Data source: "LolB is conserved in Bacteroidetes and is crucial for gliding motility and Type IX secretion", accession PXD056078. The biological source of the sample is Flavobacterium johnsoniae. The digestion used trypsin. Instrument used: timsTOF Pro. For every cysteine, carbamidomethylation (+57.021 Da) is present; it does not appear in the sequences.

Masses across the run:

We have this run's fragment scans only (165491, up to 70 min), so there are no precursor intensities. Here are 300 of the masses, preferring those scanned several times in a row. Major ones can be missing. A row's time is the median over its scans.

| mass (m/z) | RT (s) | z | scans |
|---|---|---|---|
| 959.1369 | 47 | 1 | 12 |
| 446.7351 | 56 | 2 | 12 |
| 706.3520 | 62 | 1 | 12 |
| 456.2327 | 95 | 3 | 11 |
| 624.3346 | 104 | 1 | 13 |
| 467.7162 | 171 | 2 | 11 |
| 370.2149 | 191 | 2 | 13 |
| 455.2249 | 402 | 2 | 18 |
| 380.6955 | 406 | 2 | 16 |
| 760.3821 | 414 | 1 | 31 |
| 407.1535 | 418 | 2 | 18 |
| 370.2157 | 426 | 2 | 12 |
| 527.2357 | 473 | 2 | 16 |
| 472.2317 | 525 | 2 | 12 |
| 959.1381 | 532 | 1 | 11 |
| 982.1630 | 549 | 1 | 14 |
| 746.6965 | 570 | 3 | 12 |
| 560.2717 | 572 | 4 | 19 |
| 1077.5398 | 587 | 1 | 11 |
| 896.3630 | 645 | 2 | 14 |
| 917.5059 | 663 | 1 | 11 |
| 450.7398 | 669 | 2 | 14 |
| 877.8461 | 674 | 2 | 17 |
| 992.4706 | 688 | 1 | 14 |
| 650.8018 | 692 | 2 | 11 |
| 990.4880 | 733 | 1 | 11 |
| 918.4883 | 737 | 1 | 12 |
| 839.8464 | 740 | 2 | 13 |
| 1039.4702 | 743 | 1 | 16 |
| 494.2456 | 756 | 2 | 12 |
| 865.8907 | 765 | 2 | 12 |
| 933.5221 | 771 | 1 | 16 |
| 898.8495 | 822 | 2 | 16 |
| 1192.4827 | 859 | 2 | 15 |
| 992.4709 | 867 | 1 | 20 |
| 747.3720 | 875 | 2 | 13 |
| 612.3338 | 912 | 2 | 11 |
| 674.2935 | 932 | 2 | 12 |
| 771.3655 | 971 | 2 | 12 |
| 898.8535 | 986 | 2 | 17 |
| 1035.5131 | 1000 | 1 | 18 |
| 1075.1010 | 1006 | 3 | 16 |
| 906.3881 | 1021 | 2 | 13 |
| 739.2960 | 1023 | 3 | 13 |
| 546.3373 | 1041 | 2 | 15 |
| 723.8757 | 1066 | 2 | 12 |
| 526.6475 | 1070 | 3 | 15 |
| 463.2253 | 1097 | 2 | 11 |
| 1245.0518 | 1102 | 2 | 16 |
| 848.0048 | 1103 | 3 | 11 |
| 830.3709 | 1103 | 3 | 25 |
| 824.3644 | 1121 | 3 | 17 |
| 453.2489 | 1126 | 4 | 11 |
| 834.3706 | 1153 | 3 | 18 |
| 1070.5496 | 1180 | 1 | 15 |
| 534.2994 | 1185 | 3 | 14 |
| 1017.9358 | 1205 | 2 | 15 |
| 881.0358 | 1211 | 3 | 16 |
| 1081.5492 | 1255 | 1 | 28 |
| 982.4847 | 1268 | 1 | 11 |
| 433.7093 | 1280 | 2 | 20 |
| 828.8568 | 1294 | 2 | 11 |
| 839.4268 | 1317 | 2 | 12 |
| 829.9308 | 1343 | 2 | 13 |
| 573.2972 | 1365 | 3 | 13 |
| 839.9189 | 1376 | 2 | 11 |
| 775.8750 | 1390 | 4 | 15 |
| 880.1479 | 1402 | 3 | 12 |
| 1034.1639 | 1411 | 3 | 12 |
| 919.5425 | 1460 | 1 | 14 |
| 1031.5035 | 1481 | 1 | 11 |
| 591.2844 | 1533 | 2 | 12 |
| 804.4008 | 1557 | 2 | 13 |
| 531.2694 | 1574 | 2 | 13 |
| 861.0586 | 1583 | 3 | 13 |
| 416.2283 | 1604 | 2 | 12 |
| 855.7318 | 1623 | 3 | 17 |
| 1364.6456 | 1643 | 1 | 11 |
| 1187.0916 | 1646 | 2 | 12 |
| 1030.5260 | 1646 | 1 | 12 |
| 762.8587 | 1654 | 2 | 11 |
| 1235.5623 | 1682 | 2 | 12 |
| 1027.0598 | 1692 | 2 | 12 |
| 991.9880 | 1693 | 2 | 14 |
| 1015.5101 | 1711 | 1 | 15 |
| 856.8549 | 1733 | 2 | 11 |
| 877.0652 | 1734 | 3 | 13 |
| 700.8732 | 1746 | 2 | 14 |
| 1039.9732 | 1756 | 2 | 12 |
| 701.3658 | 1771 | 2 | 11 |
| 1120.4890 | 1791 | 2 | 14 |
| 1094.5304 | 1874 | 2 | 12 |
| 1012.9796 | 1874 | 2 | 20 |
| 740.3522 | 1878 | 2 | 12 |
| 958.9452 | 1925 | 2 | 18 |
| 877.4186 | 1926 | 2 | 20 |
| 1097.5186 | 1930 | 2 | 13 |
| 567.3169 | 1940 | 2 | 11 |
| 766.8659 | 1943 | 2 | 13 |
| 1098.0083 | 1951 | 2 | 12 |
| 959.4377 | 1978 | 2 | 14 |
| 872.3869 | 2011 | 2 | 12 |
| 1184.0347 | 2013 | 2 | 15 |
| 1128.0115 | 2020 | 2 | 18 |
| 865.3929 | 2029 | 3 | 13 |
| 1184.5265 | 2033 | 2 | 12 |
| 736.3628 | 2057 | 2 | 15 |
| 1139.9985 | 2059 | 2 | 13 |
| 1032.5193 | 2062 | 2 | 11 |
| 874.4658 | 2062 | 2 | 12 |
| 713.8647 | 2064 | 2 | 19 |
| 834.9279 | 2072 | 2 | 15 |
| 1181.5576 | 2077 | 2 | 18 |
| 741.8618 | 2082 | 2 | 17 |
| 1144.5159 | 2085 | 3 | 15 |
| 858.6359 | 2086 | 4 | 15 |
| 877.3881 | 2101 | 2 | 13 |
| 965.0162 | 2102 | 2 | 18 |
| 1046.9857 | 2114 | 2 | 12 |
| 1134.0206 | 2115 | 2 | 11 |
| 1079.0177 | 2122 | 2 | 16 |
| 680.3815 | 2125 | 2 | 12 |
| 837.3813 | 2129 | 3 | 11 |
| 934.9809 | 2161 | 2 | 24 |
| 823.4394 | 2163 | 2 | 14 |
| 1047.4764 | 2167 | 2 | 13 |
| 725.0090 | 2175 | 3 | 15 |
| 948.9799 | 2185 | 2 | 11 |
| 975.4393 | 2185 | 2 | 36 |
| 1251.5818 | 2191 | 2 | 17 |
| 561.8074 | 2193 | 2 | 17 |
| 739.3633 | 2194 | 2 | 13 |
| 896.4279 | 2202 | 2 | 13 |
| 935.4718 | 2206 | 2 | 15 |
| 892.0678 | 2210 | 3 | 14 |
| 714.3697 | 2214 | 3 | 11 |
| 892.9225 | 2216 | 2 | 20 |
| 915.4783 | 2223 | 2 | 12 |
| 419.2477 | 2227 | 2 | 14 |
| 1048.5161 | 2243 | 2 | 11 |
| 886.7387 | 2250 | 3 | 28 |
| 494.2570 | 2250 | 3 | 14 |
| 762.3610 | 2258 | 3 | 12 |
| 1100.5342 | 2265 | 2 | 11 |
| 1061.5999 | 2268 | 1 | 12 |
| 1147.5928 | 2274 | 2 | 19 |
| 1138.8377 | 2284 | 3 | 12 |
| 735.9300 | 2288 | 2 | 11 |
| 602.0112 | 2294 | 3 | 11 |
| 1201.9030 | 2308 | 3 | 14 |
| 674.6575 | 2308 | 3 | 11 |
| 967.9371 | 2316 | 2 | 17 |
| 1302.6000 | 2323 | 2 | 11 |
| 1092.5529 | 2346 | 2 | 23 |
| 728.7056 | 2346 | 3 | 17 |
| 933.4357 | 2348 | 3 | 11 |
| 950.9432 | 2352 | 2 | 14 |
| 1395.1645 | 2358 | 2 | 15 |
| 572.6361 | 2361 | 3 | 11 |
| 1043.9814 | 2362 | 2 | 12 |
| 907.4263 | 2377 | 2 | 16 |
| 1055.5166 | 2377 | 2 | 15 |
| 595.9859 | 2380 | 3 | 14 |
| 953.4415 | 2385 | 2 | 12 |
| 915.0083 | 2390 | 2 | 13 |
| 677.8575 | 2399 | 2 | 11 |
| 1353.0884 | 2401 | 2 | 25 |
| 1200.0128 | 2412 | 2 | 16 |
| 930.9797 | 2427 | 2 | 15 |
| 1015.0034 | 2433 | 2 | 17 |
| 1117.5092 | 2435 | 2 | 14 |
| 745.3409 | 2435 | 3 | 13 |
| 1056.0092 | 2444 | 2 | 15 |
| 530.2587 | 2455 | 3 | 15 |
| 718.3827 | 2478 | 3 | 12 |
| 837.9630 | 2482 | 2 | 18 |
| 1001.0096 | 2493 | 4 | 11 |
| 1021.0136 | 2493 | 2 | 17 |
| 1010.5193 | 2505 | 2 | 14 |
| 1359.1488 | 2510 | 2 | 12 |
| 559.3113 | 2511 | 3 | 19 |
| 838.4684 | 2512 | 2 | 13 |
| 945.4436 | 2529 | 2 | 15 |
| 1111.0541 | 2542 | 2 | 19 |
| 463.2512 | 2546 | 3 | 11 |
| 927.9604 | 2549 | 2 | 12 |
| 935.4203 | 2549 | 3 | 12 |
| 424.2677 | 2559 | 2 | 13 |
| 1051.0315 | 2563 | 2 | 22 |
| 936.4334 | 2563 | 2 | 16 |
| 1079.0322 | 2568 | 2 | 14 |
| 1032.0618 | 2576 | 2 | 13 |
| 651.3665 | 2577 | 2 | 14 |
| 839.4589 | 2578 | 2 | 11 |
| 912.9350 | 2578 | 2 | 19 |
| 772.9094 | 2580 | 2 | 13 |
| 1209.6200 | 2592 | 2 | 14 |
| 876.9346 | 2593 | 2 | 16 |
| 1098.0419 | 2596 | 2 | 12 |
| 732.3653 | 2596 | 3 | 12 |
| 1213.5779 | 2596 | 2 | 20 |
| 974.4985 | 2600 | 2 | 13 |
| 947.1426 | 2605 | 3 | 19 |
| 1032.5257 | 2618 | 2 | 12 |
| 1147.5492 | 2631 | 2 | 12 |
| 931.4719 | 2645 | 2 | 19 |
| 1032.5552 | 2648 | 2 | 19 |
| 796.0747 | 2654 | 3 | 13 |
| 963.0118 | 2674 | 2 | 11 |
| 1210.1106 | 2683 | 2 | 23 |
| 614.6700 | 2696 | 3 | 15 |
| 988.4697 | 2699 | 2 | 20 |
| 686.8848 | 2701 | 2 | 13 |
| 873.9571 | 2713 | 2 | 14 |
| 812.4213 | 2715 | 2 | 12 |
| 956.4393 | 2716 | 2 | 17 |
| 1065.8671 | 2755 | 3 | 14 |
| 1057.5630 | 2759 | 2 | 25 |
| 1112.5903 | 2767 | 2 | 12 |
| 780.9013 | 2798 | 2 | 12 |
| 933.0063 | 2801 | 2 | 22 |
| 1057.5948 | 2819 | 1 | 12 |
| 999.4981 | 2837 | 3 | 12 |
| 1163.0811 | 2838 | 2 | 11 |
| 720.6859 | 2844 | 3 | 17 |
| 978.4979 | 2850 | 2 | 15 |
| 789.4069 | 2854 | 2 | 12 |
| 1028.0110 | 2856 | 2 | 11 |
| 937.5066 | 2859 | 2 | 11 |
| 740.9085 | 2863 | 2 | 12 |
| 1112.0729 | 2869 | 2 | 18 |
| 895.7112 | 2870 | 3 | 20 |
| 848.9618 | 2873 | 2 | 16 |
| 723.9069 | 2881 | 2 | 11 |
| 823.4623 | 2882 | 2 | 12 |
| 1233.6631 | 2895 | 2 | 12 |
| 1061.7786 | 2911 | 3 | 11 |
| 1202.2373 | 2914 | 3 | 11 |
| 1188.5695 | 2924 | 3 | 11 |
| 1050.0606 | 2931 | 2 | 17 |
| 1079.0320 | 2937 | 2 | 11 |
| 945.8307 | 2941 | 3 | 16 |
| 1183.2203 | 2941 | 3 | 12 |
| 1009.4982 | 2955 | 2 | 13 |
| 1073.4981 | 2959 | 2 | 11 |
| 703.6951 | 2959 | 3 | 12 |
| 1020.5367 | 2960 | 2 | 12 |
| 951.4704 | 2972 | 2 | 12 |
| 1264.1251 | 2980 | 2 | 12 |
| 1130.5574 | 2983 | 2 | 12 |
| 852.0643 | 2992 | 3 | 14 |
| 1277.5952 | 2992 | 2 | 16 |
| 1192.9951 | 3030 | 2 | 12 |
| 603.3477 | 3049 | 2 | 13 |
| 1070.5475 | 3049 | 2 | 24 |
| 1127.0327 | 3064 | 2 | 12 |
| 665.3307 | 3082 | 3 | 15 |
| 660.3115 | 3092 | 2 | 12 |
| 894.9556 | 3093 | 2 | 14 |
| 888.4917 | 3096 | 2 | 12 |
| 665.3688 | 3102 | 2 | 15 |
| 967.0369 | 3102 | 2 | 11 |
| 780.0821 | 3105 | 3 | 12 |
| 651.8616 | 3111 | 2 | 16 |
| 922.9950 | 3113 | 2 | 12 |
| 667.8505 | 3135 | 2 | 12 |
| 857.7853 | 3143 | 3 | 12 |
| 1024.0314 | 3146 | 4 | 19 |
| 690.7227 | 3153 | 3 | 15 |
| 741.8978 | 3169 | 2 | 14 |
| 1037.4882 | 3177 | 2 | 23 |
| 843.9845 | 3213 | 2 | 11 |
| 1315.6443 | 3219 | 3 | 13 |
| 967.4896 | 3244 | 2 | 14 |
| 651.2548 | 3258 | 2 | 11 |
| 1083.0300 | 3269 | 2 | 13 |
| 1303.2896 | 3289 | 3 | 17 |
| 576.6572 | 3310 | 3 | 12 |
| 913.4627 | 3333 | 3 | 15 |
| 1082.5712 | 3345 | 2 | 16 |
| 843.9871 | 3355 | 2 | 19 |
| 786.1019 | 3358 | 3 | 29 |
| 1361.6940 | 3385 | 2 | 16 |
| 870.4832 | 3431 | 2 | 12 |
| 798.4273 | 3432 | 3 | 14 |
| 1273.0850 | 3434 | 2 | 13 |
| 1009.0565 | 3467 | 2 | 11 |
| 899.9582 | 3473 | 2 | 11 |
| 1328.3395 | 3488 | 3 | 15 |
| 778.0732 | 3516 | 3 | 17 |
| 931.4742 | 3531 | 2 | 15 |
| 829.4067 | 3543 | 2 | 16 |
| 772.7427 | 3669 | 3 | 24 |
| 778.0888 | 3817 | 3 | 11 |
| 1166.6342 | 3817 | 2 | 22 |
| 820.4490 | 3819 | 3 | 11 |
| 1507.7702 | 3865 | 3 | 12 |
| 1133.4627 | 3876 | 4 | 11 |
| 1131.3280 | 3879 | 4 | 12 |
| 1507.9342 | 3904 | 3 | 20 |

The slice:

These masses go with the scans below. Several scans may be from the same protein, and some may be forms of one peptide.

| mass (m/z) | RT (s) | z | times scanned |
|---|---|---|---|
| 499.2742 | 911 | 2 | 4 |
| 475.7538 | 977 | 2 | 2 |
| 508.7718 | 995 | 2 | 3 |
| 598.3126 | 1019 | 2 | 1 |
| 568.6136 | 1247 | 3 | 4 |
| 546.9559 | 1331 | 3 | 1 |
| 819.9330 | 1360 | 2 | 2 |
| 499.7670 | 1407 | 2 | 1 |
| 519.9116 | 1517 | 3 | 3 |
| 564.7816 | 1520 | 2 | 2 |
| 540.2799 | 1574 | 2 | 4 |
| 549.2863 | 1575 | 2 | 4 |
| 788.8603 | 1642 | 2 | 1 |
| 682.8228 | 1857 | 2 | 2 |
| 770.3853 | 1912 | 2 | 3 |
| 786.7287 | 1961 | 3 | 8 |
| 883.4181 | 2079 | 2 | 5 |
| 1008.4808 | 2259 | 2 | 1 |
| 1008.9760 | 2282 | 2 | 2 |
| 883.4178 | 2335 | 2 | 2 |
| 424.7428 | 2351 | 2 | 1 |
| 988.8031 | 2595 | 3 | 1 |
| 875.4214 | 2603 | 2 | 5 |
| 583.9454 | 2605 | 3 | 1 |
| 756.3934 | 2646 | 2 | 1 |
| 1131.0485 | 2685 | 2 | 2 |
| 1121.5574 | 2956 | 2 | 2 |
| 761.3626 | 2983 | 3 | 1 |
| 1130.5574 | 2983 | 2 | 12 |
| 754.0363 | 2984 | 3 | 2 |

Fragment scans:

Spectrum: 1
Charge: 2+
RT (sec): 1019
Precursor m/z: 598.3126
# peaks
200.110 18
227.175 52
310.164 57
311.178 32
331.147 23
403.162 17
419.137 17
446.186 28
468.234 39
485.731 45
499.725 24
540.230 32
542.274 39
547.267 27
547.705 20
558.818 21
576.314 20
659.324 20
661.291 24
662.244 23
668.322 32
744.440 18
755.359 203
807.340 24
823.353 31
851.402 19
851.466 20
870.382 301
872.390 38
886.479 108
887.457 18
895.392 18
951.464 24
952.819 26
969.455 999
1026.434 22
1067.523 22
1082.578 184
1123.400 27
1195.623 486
Peptide call: IIVDSKDDYK
Confidence: very high
From: Uncharacterized protein (SAMN05444388_108190, A0A1M6PS44)
Peak annotations:
227.175 → b2
446.186 → DSKD internal
540.230 → y4
668.322 → y5
755.359 → y6
870.382 → y7
969.455 → y8
1195.623 → prec

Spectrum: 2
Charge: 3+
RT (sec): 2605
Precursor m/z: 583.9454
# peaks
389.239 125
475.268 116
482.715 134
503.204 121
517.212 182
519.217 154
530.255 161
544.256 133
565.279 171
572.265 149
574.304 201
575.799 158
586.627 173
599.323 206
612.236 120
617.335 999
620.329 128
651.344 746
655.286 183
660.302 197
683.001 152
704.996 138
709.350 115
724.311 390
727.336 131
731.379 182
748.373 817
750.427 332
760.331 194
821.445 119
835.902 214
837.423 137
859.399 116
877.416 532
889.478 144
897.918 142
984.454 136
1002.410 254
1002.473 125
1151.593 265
Peptide call: EIEEATSLEMPMLEK
Confidence: high
From: Outer membrane transport energization protein ExbB (SAMN05444388_11113, A0A1M5T6X2)
Peak annotations:
389.239 → y3
530.255 → y9-H2O++
572.265 → b5
599.323 → y5-H2O
617.335 → y5
655.286 → b6-H2O
748.373 → y6
760.331 → b7
859.399 → y7-H2O
877.416 → y7
984.454 → b9-H2O
1002.473 → b9

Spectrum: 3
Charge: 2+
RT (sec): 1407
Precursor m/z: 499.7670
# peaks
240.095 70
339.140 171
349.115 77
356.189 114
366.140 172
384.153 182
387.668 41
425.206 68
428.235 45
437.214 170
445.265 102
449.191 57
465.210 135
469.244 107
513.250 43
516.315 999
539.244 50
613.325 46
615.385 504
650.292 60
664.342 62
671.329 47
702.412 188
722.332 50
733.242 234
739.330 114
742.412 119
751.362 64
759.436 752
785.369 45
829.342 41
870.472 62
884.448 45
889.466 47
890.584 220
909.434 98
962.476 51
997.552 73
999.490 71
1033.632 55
Peptide call: [-17.0265]-QQGSVANAIK
Confidence: very high
From: Outer membrane transport energization protein ExbB (SAMN05444388_11113, A0A1M5T6X2)
Peak annotations:
240.095 → b2
366.140 → b4-H2O
384.153 → b4
465.210 → b5-H2O
516.315 → y5
615.385 → y6
650.292 → b7-H2O
702.412 → y7
739.330 → b8
742.412 → y8-NH3
759.436 → y8
870.472 → y9-NH3

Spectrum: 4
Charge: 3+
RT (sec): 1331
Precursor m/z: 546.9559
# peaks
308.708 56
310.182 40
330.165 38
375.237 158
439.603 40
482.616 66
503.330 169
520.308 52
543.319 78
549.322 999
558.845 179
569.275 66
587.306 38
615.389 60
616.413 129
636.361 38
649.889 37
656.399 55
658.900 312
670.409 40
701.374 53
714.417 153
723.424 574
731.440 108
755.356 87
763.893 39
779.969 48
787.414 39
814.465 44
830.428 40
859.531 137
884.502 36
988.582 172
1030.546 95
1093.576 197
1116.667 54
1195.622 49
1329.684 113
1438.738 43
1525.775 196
Peptide call: ISDKIIVDSKDDYK
Confidence: high
From: Uncharacterized protein (SAMN05444388_108190, A0A1M6PS44)
Peak annotations:
310.182 → y2
670.409 → b6
755.356 → y6
884.502 → b8
1195.622 → y10
1329.684 → b12
1438.738 → y12
1525.775 → y13

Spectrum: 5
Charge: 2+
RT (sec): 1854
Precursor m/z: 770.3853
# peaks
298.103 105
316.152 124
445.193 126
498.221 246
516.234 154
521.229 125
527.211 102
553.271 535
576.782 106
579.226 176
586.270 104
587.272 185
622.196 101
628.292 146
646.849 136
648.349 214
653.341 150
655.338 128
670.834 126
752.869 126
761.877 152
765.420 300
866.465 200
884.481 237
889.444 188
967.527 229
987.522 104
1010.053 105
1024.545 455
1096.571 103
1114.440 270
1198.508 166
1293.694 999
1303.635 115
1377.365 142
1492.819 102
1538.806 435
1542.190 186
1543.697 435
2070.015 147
Peptide call: SIDEAGTTIVNTYR
Confidence: very high
From: Outer membrane transport energization protein ExbB (SAMN05444388_11113, A0A1M5T6X2)
Peak annotations:
316.152 → b3
445.193 → b4
498.221 → b5-H2O
516.234 → b5
553.271 → y4
761.877 → prec-NH3++
765.420 → y6
866.465 → y7
967.527 → y8
1024.545 → y9

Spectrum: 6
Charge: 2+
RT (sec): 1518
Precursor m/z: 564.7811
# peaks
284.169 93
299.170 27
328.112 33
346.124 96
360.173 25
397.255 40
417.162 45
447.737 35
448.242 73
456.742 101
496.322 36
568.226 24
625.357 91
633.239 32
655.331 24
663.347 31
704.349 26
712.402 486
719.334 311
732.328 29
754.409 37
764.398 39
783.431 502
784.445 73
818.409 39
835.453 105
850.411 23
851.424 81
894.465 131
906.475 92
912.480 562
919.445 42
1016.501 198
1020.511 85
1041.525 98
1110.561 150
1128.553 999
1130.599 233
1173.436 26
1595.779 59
Peptide call: SEEASEVIHK
Confidence: very high
From: Outer membrane transport energization protein ExbB (SAMN05444388_11113, A0A1M5T6X2)
Peak annotations:
284.169 → y2
328.112 → b3-H2O
346.124 → b3
397.255 → y3
417.162 → b4
447.737 → y8-H2O++
456.742 → y8++
496.322 → y4
625.357 → y5
633.239 → b6
712.402 → y6
783.431 → y7
894.465 → y8-H2O
912.480 → y8
1041.525 → y9
1128.553 → prec

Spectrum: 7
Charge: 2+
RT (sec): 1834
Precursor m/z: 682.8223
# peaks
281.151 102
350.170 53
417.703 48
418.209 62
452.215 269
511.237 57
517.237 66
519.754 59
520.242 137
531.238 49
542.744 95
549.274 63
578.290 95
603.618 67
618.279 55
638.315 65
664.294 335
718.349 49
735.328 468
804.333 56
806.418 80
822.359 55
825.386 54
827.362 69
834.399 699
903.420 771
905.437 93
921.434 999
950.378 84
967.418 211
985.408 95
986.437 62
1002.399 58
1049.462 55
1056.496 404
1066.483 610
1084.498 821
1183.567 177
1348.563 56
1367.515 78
Peptide call: ADGKYEAVSYVY
Confidence: very high
From: Uncharacterized protein (SAMN05444388_108190, A0A1M6PS44)
Peak annotations:
281.151 → y2
350.170 → VSY internal
417.703 → b8++
452.215 → b9-H2O++
517.237 → b5-H2O
531.238 → y4
542.744 → b10++
664.294 → b6
735.328 → b7
834.399 → b8
903.420 → b9-H2O
921.434 → b9
1056.496 → a10
1066.483 → b10-H2O
1084.498 → b10
1183.567 → b11

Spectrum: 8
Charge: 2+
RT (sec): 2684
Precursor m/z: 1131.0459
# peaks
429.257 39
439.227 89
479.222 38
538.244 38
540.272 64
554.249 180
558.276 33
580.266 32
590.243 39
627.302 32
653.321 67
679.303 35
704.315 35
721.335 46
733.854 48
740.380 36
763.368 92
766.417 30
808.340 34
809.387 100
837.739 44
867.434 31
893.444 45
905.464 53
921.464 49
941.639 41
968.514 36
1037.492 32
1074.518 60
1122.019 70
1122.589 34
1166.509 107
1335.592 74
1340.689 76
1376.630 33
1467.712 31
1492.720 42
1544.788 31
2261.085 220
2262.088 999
Peptide call: IDDLTYSIDEAGTTIVN[+0.9840]TYR
Confidence: high
From: Outer membrane transport energization protein ExbB (SAMN05444388_11113, A0A1M5T6X2)
Peak annotations:
439.227 → y3
540.272 → b5-H2O
554.249 → y4
558.276 → b5
653.321 → y5
721.335 → b6
766.417 → y6
921.464 → b8
968.514 → y8
1074.518 → y19++
1122.019 → prec-H2O++
1376.630 → b13-H2O
2261.085 → prec

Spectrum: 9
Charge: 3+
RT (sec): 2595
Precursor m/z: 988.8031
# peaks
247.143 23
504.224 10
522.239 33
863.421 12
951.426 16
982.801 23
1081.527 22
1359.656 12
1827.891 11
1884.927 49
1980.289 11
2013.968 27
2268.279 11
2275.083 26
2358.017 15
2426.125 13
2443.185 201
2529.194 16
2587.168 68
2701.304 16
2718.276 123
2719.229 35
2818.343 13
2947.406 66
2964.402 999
Peptide call: FVMGSPANFEGGNPETGHPINTLGMVYK
Confidence: high
From: Outer membrane transport energization protein ExbB (SAMN05444388_11113, A0A1M5T6X2)
Peak annotations:
247.143 → b2
504.224 → b5-H2O
522.239 → b5
951.426 → b9
982.801 → prec-H2O+++
1359.656 → y26++
1827.891 → y17
1884.927 → y18
2013.968 → y19
2275.083 → y21
2426.125 → y23-NH3
2443.185 → y23
2718.276 → y26
2818.343 → b27
2964.402 → prec

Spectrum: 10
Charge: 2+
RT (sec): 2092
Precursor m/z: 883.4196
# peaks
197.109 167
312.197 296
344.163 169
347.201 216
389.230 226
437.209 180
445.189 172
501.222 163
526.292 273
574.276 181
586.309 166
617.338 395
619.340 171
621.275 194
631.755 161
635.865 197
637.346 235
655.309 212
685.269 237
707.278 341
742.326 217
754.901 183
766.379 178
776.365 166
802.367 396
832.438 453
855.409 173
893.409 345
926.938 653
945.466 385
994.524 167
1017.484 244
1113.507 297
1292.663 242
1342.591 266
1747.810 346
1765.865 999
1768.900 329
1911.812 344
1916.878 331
Peptide call: EIEEATSLEM[+15.9949]PMLEK
Confidence: low
From: Outer membrane transport energization protein ExbB (SAMN05444388_11113, A0A1M5T6X2), if the peptide is right
Peak annotations:
501.222 → b4
617.338 → y5
742.326 → b7-H2O
855.409 → b8-H2O
893.409 → y7

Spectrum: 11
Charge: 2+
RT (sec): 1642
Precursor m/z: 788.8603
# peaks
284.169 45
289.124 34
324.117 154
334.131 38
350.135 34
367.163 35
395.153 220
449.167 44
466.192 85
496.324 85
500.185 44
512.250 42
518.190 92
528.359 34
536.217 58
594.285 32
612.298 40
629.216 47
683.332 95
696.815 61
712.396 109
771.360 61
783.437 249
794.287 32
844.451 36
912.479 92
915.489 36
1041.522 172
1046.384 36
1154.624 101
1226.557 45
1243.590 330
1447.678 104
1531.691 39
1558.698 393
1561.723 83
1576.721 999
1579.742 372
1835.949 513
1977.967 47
Relative to scan 6, this peptide measures about 448.16 Da heavier. Recurring here: that scan's y2, y4, y6, y7, y8 and y9. Moved by the same mass: that scan's b3 to 794.287 (b7 here).
Peptide call: EGFN[+0.9840]SEEASEVIHK
Confidence: very high
From: Outer membrane transport energization protein ExbB (SAMN05444388_11113, A0A1M5T6X2)
Peak annotations:
284.169 → y2
350.135 → FN[+0.9840]S internal
449.167 → b4
496.324 → y4
518.190 → b5-H2O
712.396 → y6
783.437 → y7
794.287 → b7
912.479 → y8
1041.522 → y9
1226.557 → y11-NH3
1243.590 → y11
1447.678 → y13
1576.721 → prec

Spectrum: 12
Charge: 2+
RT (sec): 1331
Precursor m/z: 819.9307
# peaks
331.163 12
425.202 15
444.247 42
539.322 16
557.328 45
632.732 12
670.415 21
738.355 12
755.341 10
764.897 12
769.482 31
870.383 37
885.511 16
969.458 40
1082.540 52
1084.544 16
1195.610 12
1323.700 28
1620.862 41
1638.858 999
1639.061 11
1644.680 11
Against scan 1, the neutral mass is about 443.24 Da heavier. The peaks in common include scan 1's y7 and y8. Shifted by that mass: that scan's b2 to 670.415 (b6 here).
Peptide call: ISDKIIVDSKDDYK
Confidence: high
From: Uncharacterized protein (SAMN05444388_108190, A0A1M6PS44)
Peak annotations:
331.163 → SDK internal
425.202 → y3
444.247 → b4
539.322 → b5-H2O
557.328 → b5
670.415 → b6
738.355 → b13-NH3++
769.482 → b7
870.383 → y7
969.458 → y8
1082.540 → y9
1195.610 → y10
1323.700 → y11
1638.858 → prec

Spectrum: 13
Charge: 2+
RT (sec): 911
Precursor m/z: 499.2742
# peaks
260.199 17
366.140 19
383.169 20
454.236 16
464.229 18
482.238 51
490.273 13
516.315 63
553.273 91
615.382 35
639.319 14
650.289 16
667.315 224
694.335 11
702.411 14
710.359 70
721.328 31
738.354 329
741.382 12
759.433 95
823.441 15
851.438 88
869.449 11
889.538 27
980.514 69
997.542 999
Peptide call: not identified

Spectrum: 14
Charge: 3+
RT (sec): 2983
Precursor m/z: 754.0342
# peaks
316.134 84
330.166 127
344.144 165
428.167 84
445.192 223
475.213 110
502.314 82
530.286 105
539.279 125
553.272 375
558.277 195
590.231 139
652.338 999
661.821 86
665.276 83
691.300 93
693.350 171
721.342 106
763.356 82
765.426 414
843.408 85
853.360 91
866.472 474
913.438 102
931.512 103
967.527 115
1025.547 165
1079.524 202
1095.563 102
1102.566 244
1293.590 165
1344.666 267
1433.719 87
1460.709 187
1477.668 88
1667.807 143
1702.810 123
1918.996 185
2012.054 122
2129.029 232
Compared with scan 8, the neutral mass is about 1.00 Da lighter. Shared peaks include scan 8's b5 and b6. Moved by the same mass: that scan's y5 to 652.338, y6 to 765.426, y8 to 967.527.
Peptide call: IDDLTYSIDEAGTTIVNTYR
Confidence: high
From: Outer membrane transport energization protein ExbB (SAMN05444388_11113, A0A1M5T6X2)
Peak annotations:
330.166 → DLT internal
344.144 → b3
445.192 → DDLT internal
539.279 → y10-H2O++
553.272 → y4
558.277 → b5
652.338 → y5
661.821 → y12-NH3++
721.342 → b6
765.426 → y6
843.408 → y15-NH3++
866.472 → y7
967.527 → y8
1095.563 → y10
1293.590 → b12
1477.668 → b14-H2O
1702.810 → y15
2129.029 → y19-H2O

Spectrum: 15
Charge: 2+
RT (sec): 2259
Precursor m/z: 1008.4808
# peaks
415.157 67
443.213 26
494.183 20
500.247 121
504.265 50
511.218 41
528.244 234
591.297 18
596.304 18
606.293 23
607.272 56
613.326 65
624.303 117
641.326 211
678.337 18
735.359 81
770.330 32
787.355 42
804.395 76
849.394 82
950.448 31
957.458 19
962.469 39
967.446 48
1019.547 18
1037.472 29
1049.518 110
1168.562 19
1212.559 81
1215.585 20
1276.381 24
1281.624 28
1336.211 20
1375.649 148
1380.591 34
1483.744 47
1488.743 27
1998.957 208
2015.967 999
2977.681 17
Peptide call: NENGLIYYSLNGSSEEVK
Confidence: very high
From: Uncharacterized protein (SAMN05444388_108190, A0A1M6PS44)
Peak annotations:
415.157 → b4
500.247 → a5
504.265 → y4
511.218 → b5-NH3
528.244 → b5
591.297 → y5
624.303 → b6-NH3
641.326 → b6
678.337 → y6
735.359 → y7
787.355 → b7-NH3
804.395 → b7
849.394 → y8
962.469 → y9
967.446 → b8
1037.472 → b9-NH3
1049.518 → y10
1212.559 → y11
1281.624 → b11
1375.649 → y12
1488.743 → y13
2015.967 → prec

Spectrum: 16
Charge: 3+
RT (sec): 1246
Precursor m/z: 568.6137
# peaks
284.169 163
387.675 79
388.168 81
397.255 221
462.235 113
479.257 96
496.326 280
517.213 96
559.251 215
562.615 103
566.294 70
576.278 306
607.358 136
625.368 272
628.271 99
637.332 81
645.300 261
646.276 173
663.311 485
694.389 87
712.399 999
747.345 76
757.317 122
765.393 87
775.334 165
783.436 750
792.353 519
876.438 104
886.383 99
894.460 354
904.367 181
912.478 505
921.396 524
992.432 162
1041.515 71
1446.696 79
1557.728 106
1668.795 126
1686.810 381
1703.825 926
Relative to scan 6, this peptide measures about 575.27 Da heavier. Recurring here: scan 6's y2, y3, y4, y5, y6, y7, y8 and y9. Moved by the same mass: that scan's b3 to 921.396 (b8 here), b4 to 992.432 (b9 here).
Peptide call: KEGFNSEEASEVIHK
Confidence: very high
From: Outer membrane transport energization protein ExbB (SAMN05444388_11113, A0A1M5T6X2)
Peak annotations:
284.169 → y2
387.675 → b7-H2O++
388.168 → b7-NH3++
397.255 → y3
462.235 → b4
496.326 → y4
559.251 → b5-NH3
562.615 → prec-H2O+++
576.278 → b5
607.358 → y5-H2O
625.368 → y5
645.300 → b6-H2O
663.311 → b6
694.389 → y6-H2O
712.399 → y6
783.436 → y7
792.353 → b7
894.460 → y8-H2O
904.367 → b8-NH3
912.478 → y8
921.396 → b8
992.432 → b9
1041.515 → y9
1446.696 → y13
1557.728 → b14
1703.825 → prec

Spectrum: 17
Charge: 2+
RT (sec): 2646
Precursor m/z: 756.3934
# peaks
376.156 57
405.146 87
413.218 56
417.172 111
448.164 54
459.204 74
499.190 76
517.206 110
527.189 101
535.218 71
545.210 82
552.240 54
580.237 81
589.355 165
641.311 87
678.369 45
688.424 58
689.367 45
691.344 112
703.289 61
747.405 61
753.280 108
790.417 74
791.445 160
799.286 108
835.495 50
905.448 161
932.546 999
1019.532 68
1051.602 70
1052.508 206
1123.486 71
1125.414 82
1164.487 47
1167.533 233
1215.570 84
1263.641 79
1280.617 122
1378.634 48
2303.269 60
Peptide call: SASNGYPFVSIIEK
Confidence: high
From: Uncharacterized protein (SAMN05444388_108190, A0A1M6PS44)
Peak annotations:
417.172 → b5
552.240 → a6
580.237 → b6
589.355 → y5
688.424 → y6
835.495 → y7
932.546 → y8
Probably mixed in: TELDFDVNDALMK, 2+, precursor 755.86. Ions: y6 691.344, y7 790.417, y9 1052.508, y10 1167.533, y11 1280.617

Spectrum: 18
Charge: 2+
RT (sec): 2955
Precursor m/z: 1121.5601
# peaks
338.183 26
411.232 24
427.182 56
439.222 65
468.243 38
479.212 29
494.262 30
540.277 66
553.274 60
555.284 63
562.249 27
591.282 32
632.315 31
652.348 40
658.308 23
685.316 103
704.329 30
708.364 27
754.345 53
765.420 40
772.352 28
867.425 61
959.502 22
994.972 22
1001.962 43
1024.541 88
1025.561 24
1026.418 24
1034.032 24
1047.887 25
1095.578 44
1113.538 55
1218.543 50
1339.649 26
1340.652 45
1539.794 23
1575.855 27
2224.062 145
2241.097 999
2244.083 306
Peptide call: IDDLT[-18.0106]YSIDEAGTTIVNTYR
Confidence: very low
Next best: ID[-18.0106]DLTYSIDEAGTTIVNTYR, very low; IDD[-18.0106]LTYSIDEAGTTIVNTYR, very low
From: Outer membrane transport energization protein ExbB (SAMN05444388_11113, A0A1M5T6X2)
Peak annotations for the first candidate:
338.183 → y2
427.182 → DDLT[-18.0106] internal
439.222 → y3
479.212 → YSID internal
540.277 → b5
553.274 → y4
652.348 → y5
685.316 → b6-H2O
765.420 → y6
772.352 → b7-H2O
1024.541 → y9
1095.578 → y10
1218.543 → b11
1339.649 → y12
1539.794 → y14

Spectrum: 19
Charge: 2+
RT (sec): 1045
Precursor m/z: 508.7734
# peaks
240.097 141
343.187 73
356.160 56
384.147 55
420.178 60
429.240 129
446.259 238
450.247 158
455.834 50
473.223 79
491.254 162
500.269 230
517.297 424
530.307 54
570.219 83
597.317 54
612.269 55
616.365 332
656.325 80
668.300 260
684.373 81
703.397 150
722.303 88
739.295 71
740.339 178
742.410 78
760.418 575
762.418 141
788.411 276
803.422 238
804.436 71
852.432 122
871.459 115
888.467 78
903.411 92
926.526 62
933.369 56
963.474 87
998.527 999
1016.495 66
Peptide call: QQGSVAN[+0.9840]AIK
Confidence: high
From: Outer membrane transport energization protein ExbB (SAMN05444388_11113, A0A1M5T6X2)
Peak annotations:
240.097 → b2-NH3
384.147 → b4-NH3
446.259 → y4
500.269 → y5-NH3
517.297 → y5
616.365 → y6
668.300 → b7-H2O
703.397 → y7
742.410 → y8-H2O
760.418 → y8

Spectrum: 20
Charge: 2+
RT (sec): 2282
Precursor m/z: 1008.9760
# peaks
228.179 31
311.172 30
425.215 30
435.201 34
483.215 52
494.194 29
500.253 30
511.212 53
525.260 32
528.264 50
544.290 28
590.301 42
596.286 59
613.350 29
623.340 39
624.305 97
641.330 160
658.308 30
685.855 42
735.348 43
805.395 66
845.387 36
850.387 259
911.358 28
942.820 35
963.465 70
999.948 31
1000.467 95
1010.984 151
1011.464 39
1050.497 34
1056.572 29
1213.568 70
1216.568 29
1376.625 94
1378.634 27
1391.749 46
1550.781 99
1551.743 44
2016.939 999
Relative to scan 15, the neutral mass is about 0.99 Da heavier. The peaks in common include scan 15's b6 and y7. Moved by the same mass: scan 15's y8 to 850.387, y9 to 963.465, y10 to 1050.497, y11 to 1213.568, y12 to 1376.625.
Peptide call: NENGLIYYSLN[+0.9840]GSSEEVK
Confidence: high
From: Uncharacterized protein (SAMN05444388_108190, A0A1M6PS44)
Peak annotations:
511.212 → b5-NH3
624.305 → b6-NH3
641.330 → b6
735.348 → y7
850.387 → y8
963.465 → y9
1000.467 → prec-NH3++
1050.497 → y10
1213.568 → y11
1376.625 → y12
2016.939 → prec

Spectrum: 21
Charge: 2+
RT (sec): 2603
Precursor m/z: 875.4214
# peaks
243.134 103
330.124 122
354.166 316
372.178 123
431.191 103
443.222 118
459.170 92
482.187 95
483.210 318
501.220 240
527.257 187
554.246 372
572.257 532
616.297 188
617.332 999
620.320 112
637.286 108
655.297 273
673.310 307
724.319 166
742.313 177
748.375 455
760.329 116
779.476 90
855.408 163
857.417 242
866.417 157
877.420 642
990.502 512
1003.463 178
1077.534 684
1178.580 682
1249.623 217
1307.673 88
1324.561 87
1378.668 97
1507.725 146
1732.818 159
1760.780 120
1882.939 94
Same neutral mass as scan 2, at another charge and at about the same time. Shared peaks include scan 2's b5, b7, y5, y6 and y7.
Peptide call: EIEEATSLEMPMLEK
Confidence: very high
From: Outer membrane transport energization protein ExbB (SAMN05444388_11113, A0A1M5T6X2)
Peak annotations:
243.134 → b2
354.166 → b3-H2O
372.178 → b3
483.210 → b4-H2O
501.220 → b4
554.246 → b5-H2O
572.257 → b5
617.332 → y5
655.297 → b6-H2O
673.310 → b6
748.375 → y6
760.329 → b7
855.408 → b8-H2O
866.417 → prec-H2O++
877.420 → y7
990.502 → y8
1077.534 → y9
1178.580 → y10
1249.623 → y11
1378.668 → y12

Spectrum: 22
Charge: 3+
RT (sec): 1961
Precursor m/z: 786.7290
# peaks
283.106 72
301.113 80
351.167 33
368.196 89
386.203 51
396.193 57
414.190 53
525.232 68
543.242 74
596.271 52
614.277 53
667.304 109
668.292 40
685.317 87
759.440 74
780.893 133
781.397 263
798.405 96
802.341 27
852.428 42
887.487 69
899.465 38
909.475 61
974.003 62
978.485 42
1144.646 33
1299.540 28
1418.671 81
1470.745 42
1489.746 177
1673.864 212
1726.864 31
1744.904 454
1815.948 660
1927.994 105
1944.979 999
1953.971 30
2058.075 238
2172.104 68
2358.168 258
Peptide call: EGNIEAAIAACDKQQGSVANAIK
Confidence: high
From: Outer membrane transport energization protein ExbB (SAMN05444388_11113, A0A1M5T6X2)
Peak annotations:
283.106 → b3-H2O
301.113 → b3
396.193 → b4-H2O
525.232 → b5-H2O
543.242 → b5
596.271 → b6-H2O
614.277 → b6
667.304 → b7-H2O
668.292 → b7-NH3
685.317 → b7
759.440 → y8
780.893 → y15++
798.405 → b8
887.487 → y9
899.465 → y18-H2O++
1489.746 → y14
1673.864 → y16
1726.864 → y17-H2O
1744.904 → y17
1815.948 → y18
1944.979 → y19
2058.075 → y20
2172.104 → y21
2358.168 → prec

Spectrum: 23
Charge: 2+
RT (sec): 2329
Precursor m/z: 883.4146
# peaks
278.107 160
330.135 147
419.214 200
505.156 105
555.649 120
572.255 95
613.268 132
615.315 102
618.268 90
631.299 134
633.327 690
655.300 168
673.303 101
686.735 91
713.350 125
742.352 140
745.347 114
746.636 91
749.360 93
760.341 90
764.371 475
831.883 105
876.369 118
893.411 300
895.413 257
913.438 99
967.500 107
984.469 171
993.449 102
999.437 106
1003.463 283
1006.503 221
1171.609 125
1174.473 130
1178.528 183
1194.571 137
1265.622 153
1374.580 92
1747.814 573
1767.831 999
Against scan 21, the neutral mass is about 15.99 Da heavier. Shared peaks include that scan's b5, b6 and b7. Moved by the same mass: that scan's y5 to 633.327, y6 to 764.371, y7 to 893.411, y8 to 1006.503, y10 to 1194.571.
Peptide call: EIEEATSLEMPM[+15.9949]LEK
Confidence: very high
From: Outer membrane transport energization protein ExbB (SAMN05444388_11113, A0A1M5T6X2)
Peak annotations:
572.255 → b5
615.315 → y5-H2O
633.327 → y5
655.300 → b6-H2O
673.303 → b6
760.341 → b7
764.371 → y6
876.369 → y7-NH3
893.411 → y7
984.469 → b9-H2O
1006.503 → y8
1194.571 → y10
1265.622 → y11

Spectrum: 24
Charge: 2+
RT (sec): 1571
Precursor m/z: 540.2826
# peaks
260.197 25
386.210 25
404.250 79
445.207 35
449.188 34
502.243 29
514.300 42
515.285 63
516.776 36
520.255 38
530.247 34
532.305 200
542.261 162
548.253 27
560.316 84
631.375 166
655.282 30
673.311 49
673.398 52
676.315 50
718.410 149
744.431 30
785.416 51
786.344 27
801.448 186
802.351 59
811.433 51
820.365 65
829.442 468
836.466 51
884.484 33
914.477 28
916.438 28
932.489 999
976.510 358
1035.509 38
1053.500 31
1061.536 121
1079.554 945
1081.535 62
Peptide call: FMT[-18.0106]SVQGSIK
Confidence: high
From: Outer membrane transport energization protein ExbB (SAMN05444388_11113, A0A1M5T6X2)
Peak annotations:
260.197 → y2
404.250 → y4
449.188 → b4
514.300 → y5-H2O
515.285 → y5-NH3
520.255 → a5
530.247 → b5-H2O
532.305 → y5
548.253 → b5
631.375 → y6
676.315 → b6
718.410 → y7
801.448 → y8
802.351 → b8-H2O
820.365 → b8
914.477 → y9-H2O
932.489 → y9
1079.554 → prec

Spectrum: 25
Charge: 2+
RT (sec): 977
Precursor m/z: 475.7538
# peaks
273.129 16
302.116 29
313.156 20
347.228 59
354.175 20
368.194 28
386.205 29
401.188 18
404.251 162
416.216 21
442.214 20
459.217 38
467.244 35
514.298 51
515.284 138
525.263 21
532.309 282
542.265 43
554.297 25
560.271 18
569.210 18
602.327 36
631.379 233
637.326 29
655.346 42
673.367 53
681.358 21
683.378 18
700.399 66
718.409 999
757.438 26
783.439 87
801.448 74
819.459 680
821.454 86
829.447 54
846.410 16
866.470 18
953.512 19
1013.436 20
Compared with scan 24, the neutral mass is about 129.06 Da lighter. Shared peaks include that scan's y4, y5, y6 and y7.
Peptide call: MTSVQGSIK
Confidence: very high
From: Outer membrane transport energization protein ExbB (SAMN05444388_11113, A0A1M5T6X2)
Peak annotations:
302.116 → b3-H2O
347.228 → y3
386.205 → QGSI internal
401.188 → b4-H2O
404.251 → y4
416.216 → TSVQ internal
467.244 → prec-NH3++
514.298 → y5-H2O
515.284 → y5-NH3
532.309 → y5
631.379 → y6
700.399 → y7-H2O
718.409 → y7
801.448 → y8-H2O
819.459 → y8

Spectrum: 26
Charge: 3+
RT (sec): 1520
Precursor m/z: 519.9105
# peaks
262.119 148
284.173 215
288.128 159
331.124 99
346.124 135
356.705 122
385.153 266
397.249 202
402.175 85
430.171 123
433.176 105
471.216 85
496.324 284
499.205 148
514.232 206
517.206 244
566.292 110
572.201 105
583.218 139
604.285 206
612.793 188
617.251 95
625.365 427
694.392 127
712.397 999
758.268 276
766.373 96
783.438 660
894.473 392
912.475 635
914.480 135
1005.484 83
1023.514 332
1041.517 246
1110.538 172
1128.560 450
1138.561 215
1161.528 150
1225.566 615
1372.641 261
Peptide call: EGFNS[-18.0106]EEASEVIHK
Confidence: low
Next best: EGFNSE[-18.0106]EASEVIHK, very low; EGFNSEE[-18.0106]ASEVIHK, very low
From: Outer membrane transport energization protein ExbB (SAMN05444388_11113, A0A1M5T6X2)
Peak annotations for the first candidate:
262.119 → FN internal
284.173 → y2
356.705 → y6++
397.249 → y3
430.171 → b4-H2O
496.324 → y4
514.232 → prec-NH3+++
517.206 → b5
604.285 → y11-NH3++
612.793 → y11++
625.365 → y5
694.392 → y6-H2O
712.397 → y6
758.268 → b7-NH3
783.438 → y7
894.473 → y8-H2O
912.475 → y8
1023.514 → y9-H2O
1041.517 → y9
1110.538 → y10

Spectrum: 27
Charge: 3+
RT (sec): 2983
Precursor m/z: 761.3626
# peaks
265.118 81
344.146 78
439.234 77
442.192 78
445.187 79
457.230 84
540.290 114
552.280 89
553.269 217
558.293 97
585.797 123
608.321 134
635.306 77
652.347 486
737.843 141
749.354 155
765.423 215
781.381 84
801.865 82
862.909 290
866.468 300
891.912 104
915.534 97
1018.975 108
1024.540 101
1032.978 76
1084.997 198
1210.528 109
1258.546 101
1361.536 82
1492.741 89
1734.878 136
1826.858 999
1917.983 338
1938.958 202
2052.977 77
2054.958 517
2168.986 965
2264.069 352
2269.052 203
Compared with scan 14, the neutral mass is about 21.99 Da heavier. Recurring here: scan 14's b3, y4, y5, y6 and y7.
Peptide call: IDDLTYSIDEAGTTIVNTYR with a sodium ion in place of a proton (+21.982 Da) (unlocalised)
Confidence: high
From: Outer membrane transport energization protein ExbB (SAMN05444388_11113, A0A1M5T6X2)
Peak annotations:
265.118 → TY internal
344.146 → b3
439.234 → y3
457.230 → b4
553.269 → y4
635.306 → y5-NH3
652.347 → y5
765.423 → y6
781.381 → y14++
862.909 → y15++
866.468 → y7
1018.975 → y18-NH3++
1024.540 → y9
1084.997 → y19++
1258.546 → b11
1826.858 → b17-NH3
1938.958 → y17
2168.986 → y19

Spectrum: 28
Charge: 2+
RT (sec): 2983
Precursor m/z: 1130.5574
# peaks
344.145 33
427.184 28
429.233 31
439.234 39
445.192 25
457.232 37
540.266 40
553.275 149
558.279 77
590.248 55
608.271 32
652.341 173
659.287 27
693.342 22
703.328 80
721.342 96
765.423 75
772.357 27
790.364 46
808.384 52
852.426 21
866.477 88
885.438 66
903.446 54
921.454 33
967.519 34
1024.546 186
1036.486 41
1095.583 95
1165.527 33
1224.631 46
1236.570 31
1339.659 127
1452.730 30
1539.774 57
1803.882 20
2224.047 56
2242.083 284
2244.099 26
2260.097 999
Same neutral mass as scan 14, in a different charge state and at about the same time. The peaks in common include scan 14's b5, b6, y4, y5, y6, y7, y8 and y10.
Peptide call: IDDLTYSIDEAGTTIVNTYR
Confidence: very high
From: Outer membrane transport energization protein ExbB (SAMN05444388_11113, A0A1M5T6X2)
Peak annotations:
344.145 → b3
429.233 → a4
439.234 → y3
445.192 → DDLT internal
457.232 → b4
540.266 → b5-H2O
553.275 → y4
558.279 → b5
652.341 → y5
703.328 → b6-H2O
721.342 → b6
765.423 → y6
790.364 → b7-H2O
808.384 → b7
866.477 → y7
903.446 → b8-H2O
921.454 → b8
967.519 → y8
1024.546 → y9
1036.486 → b9
1095.583 → y10
1165.527 → b10
1224.631 → y11
1236.570 → b11
1339.659 → y12
1452.730 → y13
1539.774 → y14
1803.882 → y16
2260.097 → prec

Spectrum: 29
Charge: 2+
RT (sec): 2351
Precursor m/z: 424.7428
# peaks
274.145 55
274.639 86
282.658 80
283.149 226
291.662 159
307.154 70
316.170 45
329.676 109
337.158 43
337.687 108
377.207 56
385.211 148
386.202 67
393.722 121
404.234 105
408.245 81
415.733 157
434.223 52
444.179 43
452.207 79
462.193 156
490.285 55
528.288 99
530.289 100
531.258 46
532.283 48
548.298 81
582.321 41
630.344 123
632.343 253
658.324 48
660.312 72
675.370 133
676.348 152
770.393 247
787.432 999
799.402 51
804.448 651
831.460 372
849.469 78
Peptide call: no reliable match

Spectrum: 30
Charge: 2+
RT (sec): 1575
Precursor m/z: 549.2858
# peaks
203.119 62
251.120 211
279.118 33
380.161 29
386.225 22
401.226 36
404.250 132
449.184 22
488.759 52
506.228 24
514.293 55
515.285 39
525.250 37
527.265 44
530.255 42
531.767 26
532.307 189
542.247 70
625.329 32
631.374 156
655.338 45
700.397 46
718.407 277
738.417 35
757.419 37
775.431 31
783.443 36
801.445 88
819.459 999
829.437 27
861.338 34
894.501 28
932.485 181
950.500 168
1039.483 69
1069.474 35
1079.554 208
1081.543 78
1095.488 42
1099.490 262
Compared with scan 24, this peptide measures about 18.01 Da heavier. Recurring here: that scan's y4, y5, y6 and y7. Moved by the same mass: that scan's y8 to 819.459, y9 to 950.500.
Peptide call: FMTSVQGSIK
Confidence: very high
From: Outer membrane transport energization protein ExbB (SAMN05444388_11113, A0A1M5T6X2)
Peak annotations:
251.120 → a2
279.118 → b2
380.161 → b3
401.226 → y8-H2O++
404.250 → y4
449.184 → b4-H2O
514.293 → y5-H2O
515.285 → y5-NH3
532.307 → y5
631.374 → y6
700.397 → y7-H2O
718.407 → y7
801.445 → y8-H2O
819.459 → y8
932.485 → y9-H2O
950.500 → y9

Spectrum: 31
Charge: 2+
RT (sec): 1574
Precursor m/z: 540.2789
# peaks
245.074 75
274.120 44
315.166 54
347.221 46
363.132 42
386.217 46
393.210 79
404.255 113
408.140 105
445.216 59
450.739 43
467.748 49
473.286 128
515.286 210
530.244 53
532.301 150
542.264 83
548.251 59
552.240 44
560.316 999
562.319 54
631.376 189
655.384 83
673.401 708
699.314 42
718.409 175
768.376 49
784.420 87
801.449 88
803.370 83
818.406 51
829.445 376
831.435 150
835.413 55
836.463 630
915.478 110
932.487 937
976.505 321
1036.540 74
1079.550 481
The same precursor as scan 24 and at about the same time. Recurring here: that scan's b5, y4, y5, y6, y7, y8 and y9.
Peptide call: FMT[-18.0106]SVQGSIK
Confidence: high
From: Outer membrane transport energization protein ExbB (SAMN05444388_11113, A0A1M5T6X2)
Peak annotations:
315.166 → SVQ internal
404.255 → y4
515.286 → y5-NH3
530.244 → b5-H2O
532.301 → y5
548.251 → b5
631.376 → y6
718.409 → y7
784.420 → y8-NH3
801.449 → y8
915.478 → y9-NH3
932.487 → y9
1079.550 → prec

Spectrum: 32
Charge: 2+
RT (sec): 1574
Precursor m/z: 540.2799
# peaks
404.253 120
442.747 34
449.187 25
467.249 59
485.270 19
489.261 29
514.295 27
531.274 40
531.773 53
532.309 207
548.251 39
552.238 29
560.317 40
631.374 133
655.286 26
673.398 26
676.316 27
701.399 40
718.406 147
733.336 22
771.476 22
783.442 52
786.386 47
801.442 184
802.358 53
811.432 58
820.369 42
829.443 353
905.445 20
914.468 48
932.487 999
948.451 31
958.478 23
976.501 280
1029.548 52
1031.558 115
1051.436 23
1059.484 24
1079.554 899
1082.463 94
The same precursor as scan 31 and at about the same time. Recurring here: scan 31's b5, y4, y5, y6, y7, y8 and y9.
Peptide call: FMT[-18.0106]SVQGSIK
Confidence: high
From: Outer membrane transport energization protein ExbB (SAMN05444388_11113, A0A1M5T6X2)
Peak annotations:
404.253 → y4
449.187 → b4
514.295 → y5-H2O
531.274 → prec-H2O++
531.773 → prec-NH3++
532.309 → y5
548.251 → b5
631.374 → y6
676.316 → b6
718.406 → y7
733.336 → b7
783.442 → y8-H2O
801.442 → y8
802.358 → b8-H2O
820.369 → b8
914.468 → y9-H2O
932.487 → y9
1079.554 → prec

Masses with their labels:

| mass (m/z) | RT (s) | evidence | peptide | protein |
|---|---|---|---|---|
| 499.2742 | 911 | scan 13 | unlabelled | - |
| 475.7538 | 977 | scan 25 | MTSVQGSIK | Outer membrane transport energization protein ExbB (A0A1M5T6X2) |
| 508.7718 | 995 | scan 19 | QQGSVAN[+0.9840]AIK | Outer membrane transport energization protein ExbB (A0A1M5T6X2) |
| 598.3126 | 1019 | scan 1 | IIVDSKDDYK | Uncharacterized protein (A0A1M6PS44) |
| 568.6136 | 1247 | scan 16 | KEGFNSEEASEVIHK | Outer membrane transport energization protein ExbB (A0A1M5T6X2) |
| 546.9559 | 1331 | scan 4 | ISDKIIVDSKDDYK | Uncharacterized protein (A0A1M6PS44) |
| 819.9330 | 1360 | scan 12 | ISDKIIVDSKDDYK | Uncharacterized protein (A0A1M6PS44) |
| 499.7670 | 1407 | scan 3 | [-17.0265]-QQGSVANAIK | Outer membrane transport energization protein ExbB (A0A1M5T6X2) |
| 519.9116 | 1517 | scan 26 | EGFNS[-18.0106]EEASEVIHK (site uncertain) | Outer membrane transport energization protein ExbB (A0A1M5T6X2) |
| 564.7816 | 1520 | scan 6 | SEEASEVIHK | Outer membrane transport energization protein ExbB (A0A1M5T6X2) |
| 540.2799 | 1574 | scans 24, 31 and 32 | FMT[-18.0106]SVQGSIK | Outer membrane transport energization protein ExbB (A0A1M5T6X2) |
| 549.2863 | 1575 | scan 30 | FMTSVQGSIK | Outer membrane transport energization protein ExbB (A0A1M5T6X2) |
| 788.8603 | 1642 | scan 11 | EGFN[+0.9840]SEEASEVIHK | Outer membrane transport energization protein ExbB (A0A1M5T6X2) |
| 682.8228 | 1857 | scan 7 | ADGKYEAVSYVY | Uncharacterized protein (A0A1M6PS44) |
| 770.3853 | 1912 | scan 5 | SIDEAGTTIVNTYR | Outer membrane transport energization protein ExbB (A0A1M5T6X2) |
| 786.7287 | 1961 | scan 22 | EGNIEAAIAACDKQQGSVANAIK | Outer membrane transport energization protein ExbB (A0A1M5T6X2) |
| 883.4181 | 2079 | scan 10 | EIEEATSLEM[+15.9949]PMLEK (uncertain) | Outer membrane transport energization protein ExbB (A0A1M5T6X2), if the peptide is right |
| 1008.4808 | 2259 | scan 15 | NENGLIYYSLNGSSEEVK | Uncharacterized protein (A0A1M6PS44) |
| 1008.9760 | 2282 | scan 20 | NENGLIYYSLN[+0.9840]GSSEEVK | Uncharacterized protein (A0A1M6PS44) |
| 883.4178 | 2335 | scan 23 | EIEEATSLEMPM[+15.9949]LEK | Outer membrane transport energization protein ExbB (A0A1M5T6X2) |
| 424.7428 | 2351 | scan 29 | unlabelled | - |
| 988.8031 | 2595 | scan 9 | FVMGSPANFEGGNPETGHPINTLGMVYK | Outer membrane transport energization protein ExbB (A0A1M5T6X2) |
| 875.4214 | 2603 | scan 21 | EIEEATSLEMPMLEK | Outer membrane transport energization protein ExbB (A0A1M5T6X2) |
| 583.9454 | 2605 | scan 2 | EIEEATSLEMPMLEK | Outer membrane transport energization protein ExbB (A0A1M5T6X2) |
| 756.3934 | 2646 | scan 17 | SASNGYPFVSIIEK | Uncharacterized protein (A0A1M6PS44) |
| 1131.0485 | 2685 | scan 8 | IDDLTYSIDEAGTTIVN[+0.9840]TYR | Outer membrane transport energization protein ExbB (A0A1M5T6X2) |
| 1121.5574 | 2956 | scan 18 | IDDLT[-18.0106]YSIDEAGTTIVNTYR (site uncertain) | Outer membrane transport energization protein ExbB (A0A1M5T6X2) |
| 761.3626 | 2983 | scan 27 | IDDLTYSIDEAGTTIVNTYR with a sodium ion in place of a proton (+21.982 Da) (unlocalised) | Outer membrane transport energization protein ExbB (A0A1M5T6X2) |
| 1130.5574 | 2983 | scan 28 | IDDLTYSIDEAGTTIVNTYR | Outer membrane transport energization protein ExbB (A0A1M5T6X2) |
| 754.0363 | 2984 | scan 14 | IDDLTYSIDEAGTTIVNTYR | Outer membrane transport energization protein ExbB (A0A1M5T6X2) |

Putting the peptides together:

- Scans 1, 4, 7, 12, 15, 17 and 20: 5 peptides of Uncharacterized protein (SAMN05444388_108190, A0A1M6PS44). These scans cover residues 38-55, 75-88 and 134-159 of its 159 residues.
- Scans 2, 3, 5, 6, 8, 9, 11, 14, 16, 18, 19, 21, 22, 23, 24, 25, 26, 27, 28, 30, 31 and 32: 11 peptides of Outer membrane transport energization protein ExbB (SAMN05444388_11113, A0A1M5T6X2). These scans cover residues 36-63, 101-133, 144-173 and 247-266 of its 274 residues. Scan 10 may belong here too.